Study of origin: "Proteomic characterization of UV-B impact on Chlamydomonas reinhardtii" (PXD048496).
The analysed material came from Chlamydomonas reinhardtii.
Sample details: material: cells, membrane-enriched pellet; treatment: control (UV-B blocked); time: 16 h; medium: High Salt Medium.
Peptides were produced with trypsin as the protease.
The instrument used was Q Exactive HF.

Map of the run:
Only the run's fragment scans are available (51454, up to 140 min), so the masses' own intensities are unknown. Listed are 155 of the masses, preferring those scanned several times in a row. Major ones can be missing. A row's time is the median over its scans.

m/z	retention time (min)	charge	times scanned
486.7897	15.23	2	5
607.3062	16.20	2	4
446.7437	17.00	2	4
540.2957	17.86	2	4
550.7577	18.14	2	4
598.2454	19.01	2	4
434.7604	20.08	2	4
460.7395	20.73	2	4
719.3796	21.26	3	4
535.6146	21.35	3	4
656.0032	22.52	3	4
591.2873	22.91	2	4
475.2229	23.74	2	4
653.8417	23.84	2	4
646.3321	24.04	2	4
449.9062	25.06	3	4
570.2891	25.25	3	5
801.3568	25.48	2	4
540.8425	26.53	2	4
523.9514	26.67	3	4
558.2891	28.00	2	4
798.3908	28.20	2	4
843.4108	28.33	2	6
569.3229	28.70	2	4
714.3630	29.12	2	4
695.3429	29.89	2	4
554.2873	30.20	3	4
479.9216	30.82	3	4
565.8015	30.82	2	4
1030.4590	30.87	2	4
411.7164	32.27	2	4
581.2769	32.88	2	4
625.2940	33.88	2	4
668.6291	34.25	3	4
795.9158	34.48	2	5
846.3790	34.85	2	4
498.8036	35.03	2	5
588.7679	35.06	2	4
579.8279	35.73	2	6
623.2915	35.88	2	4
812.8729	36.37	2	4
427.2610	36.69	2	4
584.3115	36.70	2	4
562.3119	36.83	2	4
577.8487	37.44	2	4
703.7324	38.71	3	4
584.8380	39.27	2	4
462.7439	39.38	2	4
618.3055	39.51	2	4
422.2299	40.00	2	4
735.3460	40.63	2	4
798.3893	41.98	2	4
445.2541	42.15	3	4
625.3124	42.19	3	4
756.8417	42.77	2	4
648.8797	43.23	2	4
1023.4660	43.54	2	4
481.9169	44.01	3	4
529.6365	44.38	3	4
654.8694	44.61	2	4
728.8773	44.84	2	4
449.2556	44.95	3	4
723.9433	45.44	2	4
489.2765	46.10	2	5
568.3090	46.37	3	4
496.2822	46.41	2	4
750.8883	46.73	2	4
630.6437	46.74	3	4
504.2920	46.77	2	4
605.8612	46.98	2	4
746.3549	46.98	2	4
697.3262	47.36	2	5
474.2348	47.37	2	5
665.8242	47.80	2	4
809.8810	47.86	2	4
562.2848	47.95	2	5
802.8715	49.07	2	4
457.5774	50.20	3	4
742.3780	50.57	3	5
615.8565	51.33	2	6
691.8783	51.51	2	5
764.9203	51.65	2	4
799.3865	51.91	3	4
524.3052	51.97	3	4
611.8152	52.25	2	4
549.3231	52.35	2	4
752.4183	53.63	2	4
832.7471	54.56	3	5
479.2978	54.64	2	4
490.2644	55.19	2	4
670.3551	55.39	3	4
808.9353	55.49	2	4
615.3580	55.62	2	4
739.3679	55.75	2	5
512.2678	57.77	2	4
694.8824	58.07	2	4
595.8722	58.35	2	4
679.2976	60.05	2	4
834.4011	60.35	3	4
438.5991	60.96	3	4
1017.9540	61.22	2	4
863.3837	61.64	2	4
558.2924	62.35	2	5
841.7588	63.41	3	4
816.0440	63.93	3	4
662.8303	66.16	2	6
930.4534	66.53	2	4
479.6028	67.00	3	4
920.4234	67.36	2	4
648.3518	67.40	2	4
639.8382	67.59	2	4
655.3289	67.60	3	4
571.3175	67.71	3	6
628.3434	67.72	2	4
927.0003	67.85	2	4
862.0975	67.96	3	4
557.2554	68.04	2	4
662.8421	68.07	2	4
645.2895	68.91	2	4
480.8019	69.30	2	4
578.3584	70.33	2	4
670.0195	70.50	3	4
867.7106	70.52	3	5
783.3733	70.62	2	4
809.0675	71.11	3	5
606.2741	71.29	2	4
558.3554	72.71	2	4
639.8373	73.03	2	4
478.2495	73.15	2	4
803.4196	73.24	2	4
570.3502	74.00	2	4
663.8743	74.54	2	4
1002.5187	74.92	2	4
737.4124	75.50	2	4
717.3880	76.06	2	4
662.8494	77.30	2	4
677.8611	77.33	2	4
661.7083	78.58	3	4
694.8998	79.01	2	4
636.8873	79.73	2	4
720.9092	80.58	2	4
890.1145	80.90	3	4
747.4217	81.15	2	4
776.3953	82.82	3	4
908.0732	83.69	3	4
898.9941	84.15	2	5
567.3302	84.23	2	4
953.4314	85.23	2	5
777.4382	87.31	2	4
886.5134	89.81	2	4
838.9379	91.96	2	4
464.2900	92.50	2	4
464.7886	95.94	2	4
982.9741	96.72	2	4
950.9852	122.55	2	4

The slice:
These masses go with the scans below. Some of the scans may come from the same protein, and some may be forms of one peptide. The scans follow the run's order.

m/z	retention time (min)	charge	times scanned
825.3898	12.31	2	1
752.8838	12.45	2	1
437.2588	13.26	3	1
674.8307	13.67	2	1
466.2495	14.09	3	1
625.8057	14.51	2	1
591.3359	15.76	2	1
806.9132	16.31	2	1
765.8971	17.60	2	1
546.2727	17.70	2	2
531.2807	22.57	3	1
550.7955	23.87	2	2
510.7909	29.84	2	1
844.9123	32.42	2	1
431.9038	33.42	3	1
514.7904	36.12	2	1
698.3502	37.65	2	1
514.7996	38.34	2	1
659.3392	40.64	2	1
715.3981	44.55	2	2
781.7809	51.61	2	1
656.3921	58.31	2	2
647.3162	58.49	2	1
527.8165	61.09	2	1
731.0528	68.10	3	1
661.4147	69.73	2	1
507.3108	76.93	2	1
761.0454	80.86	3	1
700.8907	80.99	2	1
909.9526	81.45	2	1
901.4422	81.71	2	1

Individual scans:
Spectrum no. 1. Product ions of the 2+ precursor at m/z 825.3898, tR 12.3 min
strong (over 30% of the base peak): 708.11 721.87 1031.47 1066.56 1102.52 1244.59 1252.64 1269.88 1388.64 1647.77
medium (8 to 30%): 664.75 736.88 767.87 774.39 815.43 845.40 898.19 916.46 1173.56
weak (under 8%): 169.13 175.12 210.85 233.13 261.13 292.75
Fragment matches: 175.12 = y_1, 774.39 = y_6, 916.46 = y_8, 1031.47 = y_9, 1102.52 = y_10, 1173.56 = y_11, 1244.59 = y_12, 1388.64 = y_14, 261.13 = b_2, 233.13 = a_2
Best candidate: M[Oxidation]LGSAAADAASQQQQR with an M+1 precursor, confident, 99%
Protein: Uncharacterized protein (CHLRE_06g278203v5, A0A2K3DP46)

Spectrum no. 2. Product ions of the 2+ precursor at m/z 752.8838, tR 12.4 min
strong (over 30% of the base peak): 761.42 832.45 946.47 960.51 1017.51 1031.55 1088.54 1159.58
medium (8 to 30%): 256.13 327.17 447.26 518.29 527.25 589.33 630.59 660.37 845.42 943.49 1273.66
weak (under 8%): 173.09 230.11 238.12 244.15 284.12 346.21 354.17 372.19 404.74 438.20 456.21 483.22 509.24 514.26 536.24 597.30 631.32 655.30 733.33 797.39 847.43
Fragment matches: 346.21 = y_3, 447.26 = y_4, 518.29 = y_5, 589.33 = y_6, 660.37 = y_7, 761.42 = y_8, 832.45 = y_9, 960.51 = y_10, 1031.55 = y_11, 173.09 = b_2, 943.49 = y_10-17, 256.13 = b_3-18, 327.17 = b_4-18, 456.21 = b_5-18, 527.25 = b_6-18, 655.30 = b_7-18, 372.19 = internal-AQAT
Best candidate: ATTAEAQATAAATAQK, confident, 99%
Protein: Uncharacterized protein (CHLRE_17g707900v5, A8IR98)

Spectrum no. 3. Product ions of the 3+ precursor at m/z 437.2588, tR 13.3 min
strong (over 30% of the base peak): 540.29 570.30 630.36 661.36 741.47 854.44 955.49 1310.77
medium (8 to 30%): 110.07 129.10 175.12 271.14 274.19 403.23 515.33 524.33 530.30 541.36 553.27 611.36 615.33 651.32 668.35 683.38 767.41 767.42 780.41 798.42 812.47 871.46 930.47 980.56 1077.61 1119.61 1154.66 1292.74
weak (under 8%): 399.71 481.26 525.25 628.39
Fragment matches: 175.12 = y_1, 515.33 = y_5, 630.36 = y_6, 767.42 = y_7, 854.44 = y_8, 955.49 = y_9, 110.07 = imm. H
Best candidate: KLITSHDGGILR, confident, 99%
Protein: Eukaryotic translation initiation factor 3 subunit I (CHLRE_03g194400v5, A8IWL4)

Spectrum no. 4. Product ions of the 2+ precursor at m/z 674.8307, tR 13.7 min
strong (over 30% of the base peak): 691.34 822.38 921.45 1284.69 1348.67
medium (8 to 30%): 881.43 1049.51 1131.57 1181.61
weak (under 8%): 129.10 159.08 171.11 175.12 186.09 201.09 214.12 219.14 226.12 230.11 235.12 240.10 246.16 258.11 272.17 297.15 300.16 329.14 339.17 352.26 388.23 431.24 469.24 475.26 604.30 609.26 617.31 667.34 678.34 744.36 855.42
Fragment matches: 175.12 = y_1, 388.23 = y_4, 475.26 = y_5, 604.30 = y_6, 691.34 = y_7, 822.38 = y_8, 921.45 = y_9, 1049.51 = y_10, 171.11 = b_2, 300.16 = b_3, 201.09 = internal-AE, 214.12 = internal-GGV, 230.11 = internal-EQ-28, 240.10 = internal-EQ-18, 258.11 = internal-EQ, 329.14 = internal-AEQ
Best candidate: VAEQVMSESGGVR, confident, 99%
Protein: pyruvate, phosphate dikinase (CHLRE_17g734548v5, A0A2K3CR97)

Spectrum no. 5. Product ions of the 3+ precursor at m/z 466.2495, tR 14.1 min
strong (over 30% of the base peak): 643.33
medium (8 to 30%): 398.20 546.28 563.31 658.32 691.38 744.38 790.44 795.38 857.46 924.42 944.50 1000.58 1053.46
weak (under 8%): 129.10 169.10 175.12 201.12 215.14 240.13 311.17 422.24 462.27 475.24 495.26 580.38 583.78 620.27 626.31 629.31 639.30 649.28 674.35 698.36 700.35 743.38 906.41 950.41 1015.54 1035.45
Fragment matches: 175.12 = y_1, 475.24 = y_3, 546.28 = y_4, 643.33 = y_5, 744.38 = y_6, 857.46 = y_7, 944.50 = y_8, 1015.54 = y_9, 240.13 = b_3, 311.17 = b_4, 626.31 = y_5-17, 169.10 = internal-AP, 201.12 = internal-SL, 215.14 = internal-LT
Best candidate: AAPAAASLTPAHYR, confident, 99%
Protein: Uncharacterized protein (CHLRE_01g001100v5, A0A2K3E4N7)
Apparently also in the isolation window: VELEEHYYNAK, 3+, precursor 465.56. Ions: 495.26 = y_4, 658.32 = y_5, 795.38 = y_6, 924.42 = y_7, 1053.46 = y_8

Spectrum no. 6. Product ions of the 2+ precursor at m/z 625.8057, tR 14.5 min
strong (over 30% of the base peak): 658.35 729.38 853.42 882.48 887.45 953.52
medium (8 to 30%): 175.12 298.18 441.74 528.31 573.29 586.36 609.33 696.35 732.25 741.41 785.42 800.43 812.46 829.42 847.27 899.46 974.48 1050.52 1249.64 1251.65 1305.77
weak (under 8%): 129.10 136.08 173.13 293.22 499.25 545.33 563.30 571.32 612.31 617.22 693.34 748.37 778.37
Fragment matches: 175.12 = y_1, 571.32 = y_5, 658.35 = y_6, 729.38 = y_7, 800.43 = y_8, 887.45 = y_9, 1050.52 = y_10, 136.08 = imm. Y
Best candidate: AEYSAASGPELR, confident, 99%
Protein: Conserved oligomeric Golgi complex subunit 5 (CHLRE_17g721900v5, A0A2K3CQD5)

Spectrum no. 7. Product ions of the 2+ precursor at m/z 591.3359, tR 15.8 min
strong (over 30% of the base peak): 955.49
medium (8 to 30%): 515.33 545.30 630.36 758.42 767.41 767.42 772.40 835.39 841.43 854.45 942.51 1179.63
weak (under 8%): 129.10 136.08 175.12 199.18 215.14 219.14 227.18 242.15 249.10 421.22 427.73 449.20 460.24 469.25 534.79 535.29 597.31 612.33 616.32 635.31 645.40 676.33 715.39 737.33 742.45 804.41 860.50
Against scan 3, the neutral mass is about 128.10 Da lighter. The peaks in common include that scan's y_1, y_5, y_6, y_7, y_8 and y_9.
Fragment matches: 175.12 = y_1, 515.33 = y_5, 630.36 = y_6, 767.42 = y_7, 854.45 = y_8, 427.73 = y_8^2, 955.49 = y_9, 534.79 = y_10^2, 227.18 = b_2, 469.25 = y_9-18^2, 199.18 = a_2, 215.14 = internal-IT
Best candidate: LITSHDGGILR, confident, 99%
Protein: Eukaryotic translation initiation factor 3 subunit I (CHLRE_03g194400v5, A8IWL4)

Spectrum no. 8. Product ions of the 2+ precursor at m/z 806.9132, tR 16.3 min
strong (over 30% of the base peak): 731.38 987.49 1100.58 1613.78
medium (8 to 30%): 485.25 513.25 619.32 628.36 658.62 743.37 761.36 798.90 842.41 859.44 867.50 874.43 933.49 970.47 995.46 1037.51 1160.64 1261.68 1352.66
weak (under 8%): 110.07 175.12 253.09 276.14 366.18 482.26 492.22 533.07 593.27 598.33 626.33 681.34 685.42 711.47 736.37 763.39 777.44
Fragment matches: 175.12 = y_1, 731.38 = y_7, 859.44 = y_8, 987.49 = y_9, 1100.58 = y_10, 619.32 = y_11^2, 1352.66 = y_12, 513.25 = b_4, 626.33 = b_5, 842.41 = y_8-17, 970.47 = y_9-17, 485.25 = y_9-18^2, 736.37 = b_6-18, 598.33 = a_5, 253.09 = internal-DH, 366.18 = internal-IDH, 110.07 = imm. H
Best candidate: FIDHLQQGNTNLGR, confident, 99%
Protein: RNA helicase (CHLRE_03g158750v5, A0A2K3DW82)
Apparently also in the isolation window: M[Oxidation]KLNIAYPATGC[Carbamidomethyl]QK, 2+, precursor 805.91. Ions: 276.14 = b_2, 492.22 = y_4, 593.27 = y_5, 761.36 = y_7, 995.46 = y_9

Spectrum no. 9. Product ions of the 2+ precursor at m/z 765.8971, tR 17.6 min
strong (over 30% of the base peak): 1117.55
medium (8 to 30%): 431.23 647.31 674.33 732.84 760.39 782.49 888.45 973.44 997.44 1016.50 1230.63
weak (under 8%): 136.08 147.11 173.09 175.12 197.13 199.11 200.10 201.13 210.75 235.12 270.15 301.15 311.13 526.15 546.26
Fragment matches: 175.12 = y_1, 431.23 = y_4, 546.26 = y_5, 647.31 = y_6, 760.39 = y_7, 888.45 = y_8, 1016.50 = y_9, 1117.55 = y_10, 1230.63 = y_11, 173.09 = b_2, 301.15 = b_3, 200.10 = internal-AQ
Best candidate: TAQLTQQLTDANAR, confident, 99%
Protein: Uncharacterized protein (CHLRE_17g707900v5, A8IR98)

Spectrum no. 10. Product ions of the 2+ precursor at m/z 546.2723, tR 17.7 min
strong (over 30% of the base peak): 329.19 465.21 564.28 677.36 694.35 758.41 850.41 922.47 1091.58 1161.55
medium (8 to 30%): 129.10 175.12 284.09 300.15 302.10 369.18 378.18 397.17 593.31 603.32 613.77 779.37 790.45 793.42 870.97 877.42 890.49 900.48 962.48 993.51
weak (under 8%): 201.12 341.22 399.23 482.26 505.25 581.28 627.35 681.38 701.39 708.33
Fragment matches: 378.18 = y_3, 465.21 = y_4, 564.28 = y_5, 677.36 = y_6, 790.45 = y_7, 302.10 = b_3, 129.10 = y_1-18, 201.12 = y_2-17, 284.09 = b_3-18, 397.17 = b_4-18
Best candidate: EGDLLVSC[Carbamidomethyl]AK, confident, 99%
Protein: Eukaryotic translation initiation factor 3 subunit I (CHLRE_03g194400v5, A8IWL4)

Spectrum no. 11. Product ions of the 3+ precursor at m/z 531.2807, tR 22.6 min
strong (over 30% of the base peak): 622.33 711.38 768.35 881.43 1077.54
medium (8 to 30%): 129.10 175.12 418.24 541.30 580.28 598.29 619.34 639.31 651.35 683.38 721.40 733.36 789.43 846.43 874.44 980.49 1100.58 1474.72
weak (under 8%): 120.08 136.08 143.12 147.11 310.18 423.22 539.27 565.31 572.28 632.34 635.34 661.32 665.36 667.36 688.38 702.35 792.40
Fragment matches: 175.12 = y_1, 418.24 = y_4, 565.31 = y_5, 622.33 = y_6, 721.40 = y_7, 881.43 = y_8, 980.49 = y_9, 1077.54 = y_10, 539.27 = y_10^2, 702.35 = y_13-18^2, 143.12 = a_2, 120.08 = imm. F
Best candidate: AVTDKPVC[Carbamidomethyl]VGFGVSR, confident, 99%
Protein: Uncharacterized protein (CHLRE_12g528700v5, A0A2K3D4M6)
Apparently also in the isolation window: RGEGPTLIEAETYR, 3+, precursor 531.27. Ions: 598.29 = b_6, 639.31 = y_5, 711.38 = b_7, 768.35 = y_6

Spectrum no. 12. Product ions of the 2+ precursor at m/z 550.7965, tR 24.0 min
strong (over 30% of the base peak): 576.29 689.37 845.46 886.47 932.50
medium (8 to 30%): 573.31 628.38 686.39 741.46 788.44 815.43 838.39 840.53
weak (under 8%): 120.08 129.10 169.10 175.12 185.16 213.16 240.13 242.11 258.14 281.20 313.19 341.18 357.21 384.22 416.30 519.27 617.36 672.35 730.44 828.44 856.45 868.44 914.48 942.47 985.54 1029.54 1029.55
Fragment matches: 175.12 = y_1, 519.27 = y_4, 576.29 = y_5, 689.37 = y_6, 788.44 = y_7, 845.46 = y_8, 932.50 = y_9, 1029.55 = y_10, 169.10 = b_2, 672.35 = y_6-17, 828.44 = y_8-17, 914.48 = y_9-18, 185.16 = internal-VL-28, 213.16 = internal-VL, 242.11 = internal-PSG, 341.18 = internal-PSGV
Best candidate: APSGVLGAC[Carbamidomethyl]LR, confident, 99%
Protein: Uncharacterized protein (CHLRE_01g001100v5, A0A2K3E4N7)
Apparently also in the isolation window: GSIVLPDKLR, 2+, precursor 549.34. Ions: 258.14 = b_3, 357.21 = b_4, 416.30 = y_3, 628.38 = y_5, 741.46 = y_6, 840.53 = y_7

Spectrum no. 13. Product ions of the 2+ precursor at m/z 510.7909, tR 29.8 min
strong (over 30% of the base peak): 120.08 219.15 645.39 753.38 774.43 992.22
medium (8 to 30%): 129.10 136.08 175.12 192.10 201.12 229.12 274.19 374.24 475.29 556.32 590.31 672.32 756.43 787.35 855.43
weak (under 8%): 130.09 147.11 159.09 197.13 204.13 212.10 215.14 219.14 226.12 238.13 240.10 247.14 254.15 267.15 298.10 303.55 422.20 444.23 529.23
Fragment matches: 147.11 = y_1, 204.13 = y_2, 374.24 = y_4, 475.29 = y_5, 645.39 = y_7, 774.43 = y_8, 247.14 = b_2, 129.10 = y_1-18, 130.09 = y_1-17, 756.43 = y_8-18, 219.15 = a_2, 197.13 = internal-IT-18, 201.12 = internal-VE-28, 215.14 = internal-IT, 229.12 = internal-VE, 120.08 = imm. F
Best candidate: FVEGITGLGK, confident, 99%
Protein: Uncharacterized protein (CHLRE_06g278203v5, A0A2K3DP46)

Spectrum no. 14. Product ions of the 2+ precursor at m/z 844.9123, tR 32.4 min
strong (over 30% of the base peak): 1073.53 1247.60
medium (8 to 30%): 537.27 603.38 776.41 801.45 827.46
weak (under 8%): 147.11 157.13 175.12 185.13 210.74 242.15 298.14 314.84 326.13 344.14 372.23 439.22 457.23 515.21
Fragment matches: 147.11 = y_1, 776.41 = y_7, 1073.53 = y_10, 537.27 = y_10^2, 1247.60 = y_12, 185.13 = b_2, 242.15 = b_3, 157.13 = a_2, 298.14 = internal-PAE
Best candidate: ALGEASSPAEGLQAMEK, probable, 90%
Protein: Uncharacterized protein (CHLRE_12g528700v5, A0A2K3D4M6)

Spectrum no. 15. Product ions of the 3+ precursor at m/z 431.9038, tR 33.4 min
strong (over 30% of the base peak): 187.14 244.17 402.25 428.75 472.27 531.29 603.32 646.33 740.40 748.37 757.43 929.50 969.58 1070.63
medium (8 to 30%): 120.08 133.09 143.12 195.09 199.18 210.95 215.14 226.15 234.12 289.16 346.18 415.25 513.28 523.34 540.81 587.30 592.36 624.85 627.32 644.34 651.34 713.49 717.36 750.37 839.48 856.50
Fragment matches: 244.17 = y_2, 472.27 = y_4, 603.32 = y_5, 717.36 = y_6, 929.50 = y_8, 226.15 = y_2-18, 143.12 = a_2
Best candidate: GIGHVINMDLPK, probable, 90%
Protein: RNA helicase (CHLRE_03g158750v5, A0A2K3DW82)

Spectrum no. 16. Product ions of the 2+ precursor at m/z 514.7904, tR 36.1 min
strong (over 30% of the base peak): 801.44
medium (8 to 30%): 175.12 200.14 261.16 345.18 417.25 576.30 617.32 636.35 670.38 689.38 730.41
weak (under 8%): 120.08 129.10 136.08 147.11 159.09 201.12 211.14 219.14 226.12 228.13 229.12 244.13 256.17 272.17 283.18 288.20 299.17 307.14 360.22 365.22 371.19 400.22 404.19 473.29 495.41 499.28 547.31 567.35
Fragment matches: 175.12 = y_1, 417.25 = y_3, 617.32 = y_5, 730.41 = y_6, 801.44 = y_7, 228.13 = b_2, 299.17 = b_3, 400.22 = y_3-17, 200.14 = a_2, 256.17 = internal-ALA
Best candidate: NLALAELER, confident, 99%
Protein: DUF7906 domain-containing protein (CHLRE_02g081650v5, A0A2K3E0N2)

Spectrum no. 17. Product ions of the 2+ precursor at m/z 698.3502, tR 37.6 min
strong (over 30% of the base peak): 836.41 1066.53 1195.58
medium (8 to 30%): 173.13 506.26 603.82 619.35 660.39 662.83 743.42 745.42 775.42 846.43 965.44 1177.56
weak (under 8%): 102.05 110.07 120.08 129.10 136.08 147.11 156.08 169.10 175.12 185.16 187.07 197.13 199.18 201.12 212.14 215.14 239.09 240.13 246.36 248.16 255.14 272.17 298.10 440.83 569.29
Fragment matches: 175.12 = y_1, 660.39 = y_5, 775.42 = y_6, 846.43 = y_7, 1066.53 = y_9, 1195.58 = y_10, 201.12 = b_2, 1177.56 = y_10-18, 173.13 = a_2, 187.07 = internal-EG, 102.05 = imm. E, 136.08 = imm. Y
Best candidate: TVEGYADC[Carbamidomethyl]IVIR, confident, 99%
Protein: aspartate carbamoyltransferase (CHLRE_02g079700v5, A0A2K3E0J4)

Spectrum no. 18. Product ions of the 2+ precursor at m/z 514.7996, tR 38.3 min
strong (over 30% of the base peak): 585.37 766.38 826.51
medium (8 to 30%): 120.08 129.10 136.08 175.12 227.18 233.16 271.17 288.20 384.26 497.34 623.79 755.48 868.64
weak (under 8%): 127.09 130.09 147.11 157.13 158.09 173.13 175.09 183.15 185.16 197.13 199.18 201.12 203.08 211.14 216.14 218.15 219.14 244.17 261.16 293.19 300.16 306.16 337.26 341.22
Fragment matches: 175.12 = y_1, 288.20 = y_2, 585.37 = y_5, 293.19 = y_5^2, 755.48 = y_7, 826.51 = y_8, 203.08 = b_2, 158.09 = y_1-17, 271.17 = y_2-17, 341.22 = y_6-17^2, 175.09 = a_2, 173.13 = internal-VT-28, 183.15 = internal-LP-28, 197.13 = internal-PV, 201.12 = internal-VT, 211.14 = internal-LP
Best candidate: AMAGLPVTIR, confident, 99%
Protein: pyruvate, phosphate dikinase (CHLRE_17g734548v5, A0A2K3CR97)

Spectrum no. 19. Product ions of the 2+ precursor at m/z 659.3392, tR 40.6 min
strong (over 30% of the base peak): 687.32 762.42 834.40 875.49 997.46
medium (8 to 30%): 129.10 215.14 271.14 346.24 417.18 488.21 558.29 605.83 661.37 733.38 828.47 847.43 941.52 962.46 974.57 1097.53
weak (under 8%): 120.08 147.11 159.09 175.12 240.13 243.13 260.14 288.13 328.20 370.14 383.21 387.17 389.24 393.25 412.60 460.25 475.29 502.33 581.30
Fragment matches: 147.11 = y_1, 389.24 = y_3, 502.33 = y_4, 733.38 = y_6, 847.43 = y_7, 962.46 = y_8, 243.13 = b_2, 129.10 = y_1-18, 215.14 = a_2
Best candidate: ELLDNC[Carbamidomethyl]ALLEK, confident, 99%
Protein: pyruvate, phosphate dikinase (CHLRE_17g734548v5, A0A2K3CR97)

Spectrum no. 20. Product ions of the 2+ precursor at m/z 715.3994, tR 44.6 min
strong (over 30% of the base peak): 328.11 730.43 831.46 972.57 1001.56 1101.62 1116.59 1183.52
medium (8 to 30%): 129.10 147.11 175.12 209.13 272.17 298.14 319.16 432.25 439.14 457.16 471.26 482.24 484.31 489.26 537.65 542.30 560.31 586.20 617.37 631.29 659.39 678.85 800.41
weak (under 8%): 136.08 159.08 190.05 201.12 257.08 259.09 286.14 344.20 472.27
Fragment matches: 147.11 = y_1, 319.16 = y_3, 432.25 = y_4, 560.31 = y_5, 831.46 = y_8, 1001.56 = y_10, 201.12 = b_2, 129.10 = y_1-18, 298.14 = b_3-18
Best candidate: VTDLGITAVQLDGK, confident, 99%
Protein: Pherophorin domain-containing protein (CHLRE_02g077550v5, A8IA98)

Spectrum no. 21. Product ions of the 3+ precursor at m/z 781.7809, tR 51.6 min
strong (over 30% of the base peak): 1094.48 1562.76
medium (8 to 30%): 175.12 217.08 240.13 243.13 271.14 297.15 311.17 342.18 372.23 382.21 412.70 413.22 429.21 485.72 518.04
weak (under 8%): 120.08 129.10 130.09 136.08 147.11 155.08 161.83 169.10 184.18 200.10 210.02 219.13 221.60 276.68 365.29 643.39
Fragment matches: 147.11 = y_1, 372.23 = y_4, 200.10 = b_3, 271.14 = b_4, 342.18 = b_5, 413.22 = b_6, 129.10 = y_1-18, 130.09 = y_1-17
Best candidate: AGAAAAAPAAAAAKPLVQVLQEPAGK with an M+1 precursor, possible, 60% / another sequence or form, possible, 40%
Protein: Uncharacterized protein (CHLRE_08g358751v5, A0A2K3DGB3), if the peptide is right

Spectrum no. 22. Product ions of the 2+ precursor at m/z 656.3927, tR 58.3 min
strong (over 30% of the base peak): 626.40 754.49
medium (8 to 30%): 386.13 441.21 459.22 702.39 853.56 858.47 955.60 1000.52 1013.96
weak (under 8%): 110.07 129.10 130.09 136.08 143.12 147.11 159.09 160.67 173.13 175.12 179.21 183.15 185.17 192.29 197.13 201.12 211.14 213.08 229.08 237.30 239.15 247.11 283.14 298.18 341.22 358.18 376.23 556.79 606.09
Fragment matches: 175.12 = y_1, 626.40 = y_5, 754.49 = y_6, 853.56 = y_7, 358.18 = b_3, 459.22 = b_4, 441.21 = b_4-18, 173.13 = internal-VT-28, 183.15 = internal-PL-28, 201.12 = internal-VT, 211.14 = internal-PL
Best candidate: [Gln->pyro-Glu]-QFVTVKPLQIR, confident, 99%
Protein: Uncharacterized 341.7 kDa protein in psbD-psbC intergenic region (Q32065)

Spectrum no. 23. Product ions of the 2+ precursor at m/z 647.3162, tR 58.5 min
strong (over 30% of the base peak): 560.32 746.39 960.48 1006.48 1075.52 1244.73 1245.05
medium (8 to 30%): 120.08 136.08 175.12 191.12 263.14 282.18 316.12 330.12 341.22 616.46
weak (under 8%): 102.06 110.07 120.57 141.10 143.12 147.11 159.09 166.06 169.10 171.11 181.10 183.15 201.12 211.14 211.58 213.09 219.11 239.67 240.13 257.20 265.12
Fragment matches: 175.12 = y_1, 560.32 = y_5, 746.39 = y_6, 960.48 = y_8, 1075.52 = y_9, 219.11 = b_2, 191.12 = a_2, 201.12 = internal-LS, 120.08 = imm. F, 159.09 = imm. W
Best candidate: AFDDVWGQLSR, confident, 99%
Protein: NAD(P)-binding domain-containing protein (CHLRE_13g578650v5, A0A2K3D072)

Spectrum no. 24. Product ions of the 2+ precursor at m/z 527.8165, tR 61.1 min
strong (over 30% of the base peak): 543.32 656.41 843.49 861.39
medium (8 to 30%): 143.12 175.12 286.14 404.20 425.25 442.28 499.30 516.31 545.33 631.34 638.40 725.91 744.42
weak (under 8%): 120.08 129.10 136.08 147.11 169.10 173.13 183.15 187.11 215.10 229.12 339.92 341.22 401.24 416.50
Fragment matches: 175.12 = y_1, 442.28 = y_4, 543.32 = y_5, 656.41 = y_6, 499.30 = y_9^2, 286.14 = b_3, 425.25 = y_4-17, 638.40 = y_6-18, 143.12 = a_2, 229.12 = internal-LD
Best candidate: GLDILTPLGR, confident, 99%
Protein: Uncharacterized protein (CHLRE_10g419050v5, A0A2K3D909)

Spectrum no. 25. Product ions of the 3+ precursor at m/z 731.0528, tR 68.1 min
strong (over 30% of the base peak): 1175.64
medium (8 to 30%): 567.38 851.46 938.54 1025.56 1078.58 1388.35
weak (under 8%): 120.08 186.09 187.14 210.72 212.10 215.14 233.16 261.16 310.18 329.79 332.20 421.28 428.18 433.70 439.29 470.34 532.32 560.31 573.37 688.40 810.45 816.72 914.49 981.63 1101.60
Fragment matches: 310.18 = y_2, 560.31 = y_4, 938.54 = y_8, 1025.56 = y_9, 261.16 = b_2, 332.20 = b_3, 233.16 = a_2, 120.08 = imm. F
Best candidate: FLAATSDAFIESPPAIHIYK, probable, 90%
Protein: Eukaryotic translation initiation factor 3 subunit I (CHLRE_03g194400v5, A8IWL4)

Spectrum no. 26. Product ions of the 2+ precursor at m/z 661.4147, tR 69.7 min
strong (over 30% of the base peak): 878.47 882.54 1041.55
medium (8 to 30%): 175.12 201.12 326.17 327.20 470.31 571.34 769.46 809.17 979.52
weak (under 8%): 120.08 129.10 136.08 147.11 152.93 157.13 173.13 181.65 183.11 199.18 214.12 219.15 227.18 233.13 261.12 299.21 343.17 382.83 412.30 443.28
Fragment matches: 175.12 = y_1, 470.31 = y_4, 769.46 = y_7, 882.54 = y_8, 214.12 = b_3, 327.20 = b_4, 299.21 = a_4
Best candidate: AAALILEAVPVVR, confident, 99%
Protein: Uncharacterized protein (CHLRE_08g358751v5, A0A2K3DGB3)

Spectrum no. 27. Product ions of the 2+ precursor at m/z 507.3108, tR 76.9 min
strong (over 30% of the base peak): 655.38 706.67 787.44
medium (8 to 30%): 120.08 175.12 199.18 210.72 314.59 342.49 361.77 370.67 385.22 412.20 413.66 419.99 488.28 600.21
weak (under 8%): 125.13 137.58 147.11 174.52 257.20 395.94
Fragment matches: 175.12 = y_1, 488.28 = y_4, 787.44 = y_6, 655.38 = b_5, 385.22 = y_6-18^2, 199.18 = a_2
Best candidate: LLLWEALR, possible, 55% / another sequence or form, possible, 45%
Protein: Protein transport protein sec16 (CHLRE_01g008850v5, A0A2K3E5D5), if the peptide is right

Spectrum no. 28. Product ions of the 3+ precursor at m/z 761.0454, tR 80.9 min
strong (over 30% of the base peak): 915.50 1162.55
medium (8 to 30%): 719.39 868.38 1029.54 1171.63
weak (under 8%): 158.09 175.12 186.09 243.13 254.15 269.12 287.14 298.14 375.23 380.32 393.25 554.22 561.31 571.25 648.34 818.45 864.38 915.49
Fragment matches: 175.12 = y_1, 375.23 = y_3, 561.31 = y_4, 648.34 = y_5, 719.39 = y_6, 818.45 = y_7, 915.50 = y_8, 1029.54 = y_9, 1171.63 = y_11, 571.25 = b_6, 868.38 = b_9, 158.09 = y_1-17, 554.22 = b_6-17, 186.09 = internal-AN, 243.13 = internal-EL, 298.14 = internal-PAE
Best candidate: AAANQDPAELEAANPVASWLSR, confident, 99%
Protein: Uncharacterized protein (CHLRE_01g001100v5, A0A2K3E4N7)

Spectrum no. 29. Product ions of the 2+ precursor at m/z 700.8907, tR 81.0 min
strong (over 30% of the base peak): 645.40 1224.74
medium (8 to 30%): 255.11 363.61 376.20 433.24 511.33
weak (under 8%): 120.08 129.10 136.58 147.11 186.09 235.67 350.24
Fragment matches: 147.11 = y_1, 433.24 = y_5, 645.40 = y_7, 186.09 = b_2, 129.10 = y_1-18, 255.11 = b_3-18
Best candidate: ANSLLQELVASAGK, probable, 90%
Protein: signal-recognition-particle GTPase (CHLRE_11g479750v5, A0A2K3D8M7)

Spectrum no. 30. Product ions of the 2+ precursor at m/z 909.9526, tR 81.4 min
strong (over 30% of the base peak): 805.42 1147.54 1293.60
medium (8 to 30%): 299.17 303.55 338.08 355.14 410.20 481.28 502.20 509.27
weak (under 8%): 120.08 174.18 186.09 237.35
Fragment matches: 805.42 = y_6, 1293.60 = y_10, 299.17 = b_3, 410.20 = b_4-17, 509.27 = b_5-17, 186.09 = internal-GQ, 120.08 = imm. F
Best candidate: QLGQVFPEDPYEQLR, possible, 60% / another sequence or form, possible, 40%
Protein: pyruvate, phosphate dikinase (CHLRE_17g734548v5, A0A2K3CR97), if the peptide is right

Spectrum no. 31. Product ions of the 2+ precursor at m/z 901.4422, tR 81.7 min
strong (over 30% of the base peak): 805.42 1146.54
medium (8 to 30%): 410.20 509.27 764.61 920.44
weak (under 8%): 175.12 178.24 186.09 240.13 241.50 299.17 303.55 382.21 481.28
Fragment matches: 175.12 = y_1, 805.42 = y_6, 920.44 = y_7, 1146.54 = y_9, 410.20 = b_4, 509.27 = b_5, 382.21 = a_4, 481.28 = a_5, 186.09 = internal-GQ, 299.17 = internal-LGQ
Best candidate: [Gln->pyro-Glu]-QLGQVFPEDPYEQLR, probable, 90%
Protein: pyruvate, phosphate dikinase (CHLRE_17g734548v5, A0A2K3CR97)

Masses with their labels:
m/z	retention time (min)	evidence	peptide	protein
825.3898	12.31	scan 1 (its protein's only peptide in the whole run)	M[Oxidation]LGSAAADAASQQQQR with an M+1 precursor	Uncharacterized protein (A0A2K3DP46) (rests on one peptide)
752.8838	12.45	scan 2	ATTAEAQATAAATAQK	Uncharacterized protein (A8IR98)
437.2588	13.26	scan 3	KLITSHDGGILR	Eukaryotic translation initiation factor 3 subunit I (A8IWL4)
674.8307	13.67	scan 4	VAEQVMSESGGVR	pyruvate, phosphate dikinase (A0A2K3CR97)
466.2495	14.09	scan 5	AAPAAASLTPAHYR	Uncharacterized protein (A0A2K3E4N7)
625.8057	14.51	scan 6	AEYSAASGPELR	Conserved oligomeric Golgi complex subunit 5 (A0A2K3CQD5)
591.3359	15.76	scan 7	LITSHDGGILR	Eukaryotic translation initiation factor 3 subunit I (A8IWL4)
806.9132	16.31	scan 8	FIDHLQQGNTNLGR	RNA helicase (A0A2K3DW82)
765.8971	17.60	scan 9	TAQLTQQLTDANAR	Uncharacterized protein (A8IR98)
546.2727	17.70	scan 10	EGDLLVSC[Carbamidomethyl]AK	Eukaryotic translation initiation factor 3 subunit I (A8IWL4)
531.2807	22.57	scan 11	AVTDKPVC[Carbamidomethyl]VGFGVSR	Uncharacterized protein (A0A2K3D4M6)
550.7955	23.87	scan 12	APSGVLGAC[Carbamidomethyl]LR	Uncharacterized protein (A0A2K3E4N7)
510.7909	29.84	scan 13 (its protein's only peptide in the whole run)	FVEGITGLGK	Uncharacterized protein (A0A2K3DP46) (rests on one peptide)
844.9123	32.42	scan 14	ALGEASSPAEGLQAMEK	Uncharacterized protein (A0A2K3D4M6)
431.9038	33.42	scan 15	GIGHVINMDLPK	RNA helicase (A0A2K3DW82)
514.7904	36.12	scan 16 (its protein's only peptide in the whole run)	NLALAELER	DUF7906 domain-containing protein (A0A2K3E0N2) (rests on one peptide)
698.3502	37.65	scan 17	TVEGYADC[Carbamidomethyl]IVIR	aspartate carbamoyltransferase (A0A2K3E0J4)
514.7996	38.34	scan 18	AMAGLPVTIR	pyruvate, phosphate dikinase (A0A2K3CR97)
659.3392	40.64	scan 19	ELLDNC[Carbamidomethyl]ALLEK	pyruvate, phosphate dikinase (A0A2K3CR97)
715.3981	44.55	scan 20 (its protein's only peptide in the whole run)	VTDLGITAVQLDGK	Pherophorin domain-containing protein (A8IA98) (rests on one peptide)
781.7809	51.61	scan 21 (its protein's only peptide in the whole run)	AGAAAAAPAAAAAKPLVQVLQEPAGK with an M+1 precursor (uncertain)	Uncharacterized protein (A0A2K3DGB3), if the peptide is right (rests on one peptide)
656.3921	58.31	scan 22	[Gln->pyro-Glu]-QFVTVKPLQIR	Uncharacterized 341.7 kDa protein in psbD-psbC intergenic region (Q32065)
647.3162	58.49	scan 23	AFDDVWGQLSR	NAD(P)-binding domain-containing protein (A0A2K3D072)
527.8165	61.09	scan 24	GLDILTPLGR	Uncharacterized protein (A0A2K3D909)
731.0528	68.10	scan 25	FLAATSDAFIESPPAIHIYK	Eukaryotic translation initiation factor 3 subunit I (A8IWL4)
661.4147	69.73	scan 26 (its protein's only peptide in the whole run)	AAALILEAVPVVR	Uncharacterized protein (A0A2K3DGB3) (rests on one peptide)
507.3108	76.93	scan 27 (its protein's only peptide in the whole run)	LLLWEALR (uncertain)	Protein transport protein sec16 (A0A2K3E5D5), if the peptide is right (rests on one peptide)
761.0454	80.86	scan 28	AAANQDPAELEAANPVASWLSR	Uncharacterized protein (A0A2K3E4N7)
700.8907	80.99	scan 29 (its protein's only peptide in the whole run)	ANSLLQELVASAGK	signal-recognition-particle GTPase (A0A2K3D8M7) (rests on one peptide)
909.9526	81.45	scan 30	QLGQVFPEDPYEQLR (uncertain)	pyruvate, phosphate dikinase (A0A2K3CR97), if the peptide is right
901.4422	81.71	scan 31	[Gln->pyro-Glu]-QLGQVFPEDPYEQLR	pyruvate, phosphate dikinase (A0A2K3CR97)

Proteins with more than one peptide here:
- Scans 1 and 13: 2 peptides of Uncharacterized protein (CHLRE_06g278203v5, A0A2K3DP46). These scans cover residues 224-239 and 637-646 of its 1173 residues.
- Scans 2 and 9: 2 peptides of Uncharacterized protein (CHLRE_17g707900v5, A8IR98). These scans cover residues 63-76 and 111-126 of its 355 residues.
- Scans 3, 7, 10 and 25: 4 peptides of Eukaryotic translation initiation factor 3 subunit I (CHLRE_03g194400v5, A8IWL4). These scans cover residues 21-30, 107-126 and 160-171 of its 324 residues.
- Scans 4, 18, 19 and 31: 4 peptides of pyruvate, phosphate dikinase (CHLRE_17g734548v5, A0A2K3CR97). These scans cover residues 273-287, 386-396, 691-700 and 808-820 of its 967 residues. Scan 30 may belong here too.
- Scans 5, 12 and 28: 3 peptides of Uncharacterized protein (CHLRE_01g001100v5, A0A2K3E4N7). These scans cover residues 198-219, 277-287 and 385-398 of its 681 residues.
- Scans 8 and 15: 2 peptides of RNA helicase (CHLRE_03g158750v5, A0A2K3DW82). These scans cover residues 257-270 and 443-454 of its 570 residues.
- Scans 11 and 14: 2 peptides of Uncharacterized protein (CHLRE_12g528700v5, A0A2K3D4M6). These scans cover residues 232-246 and 270-286 of its 296 residues.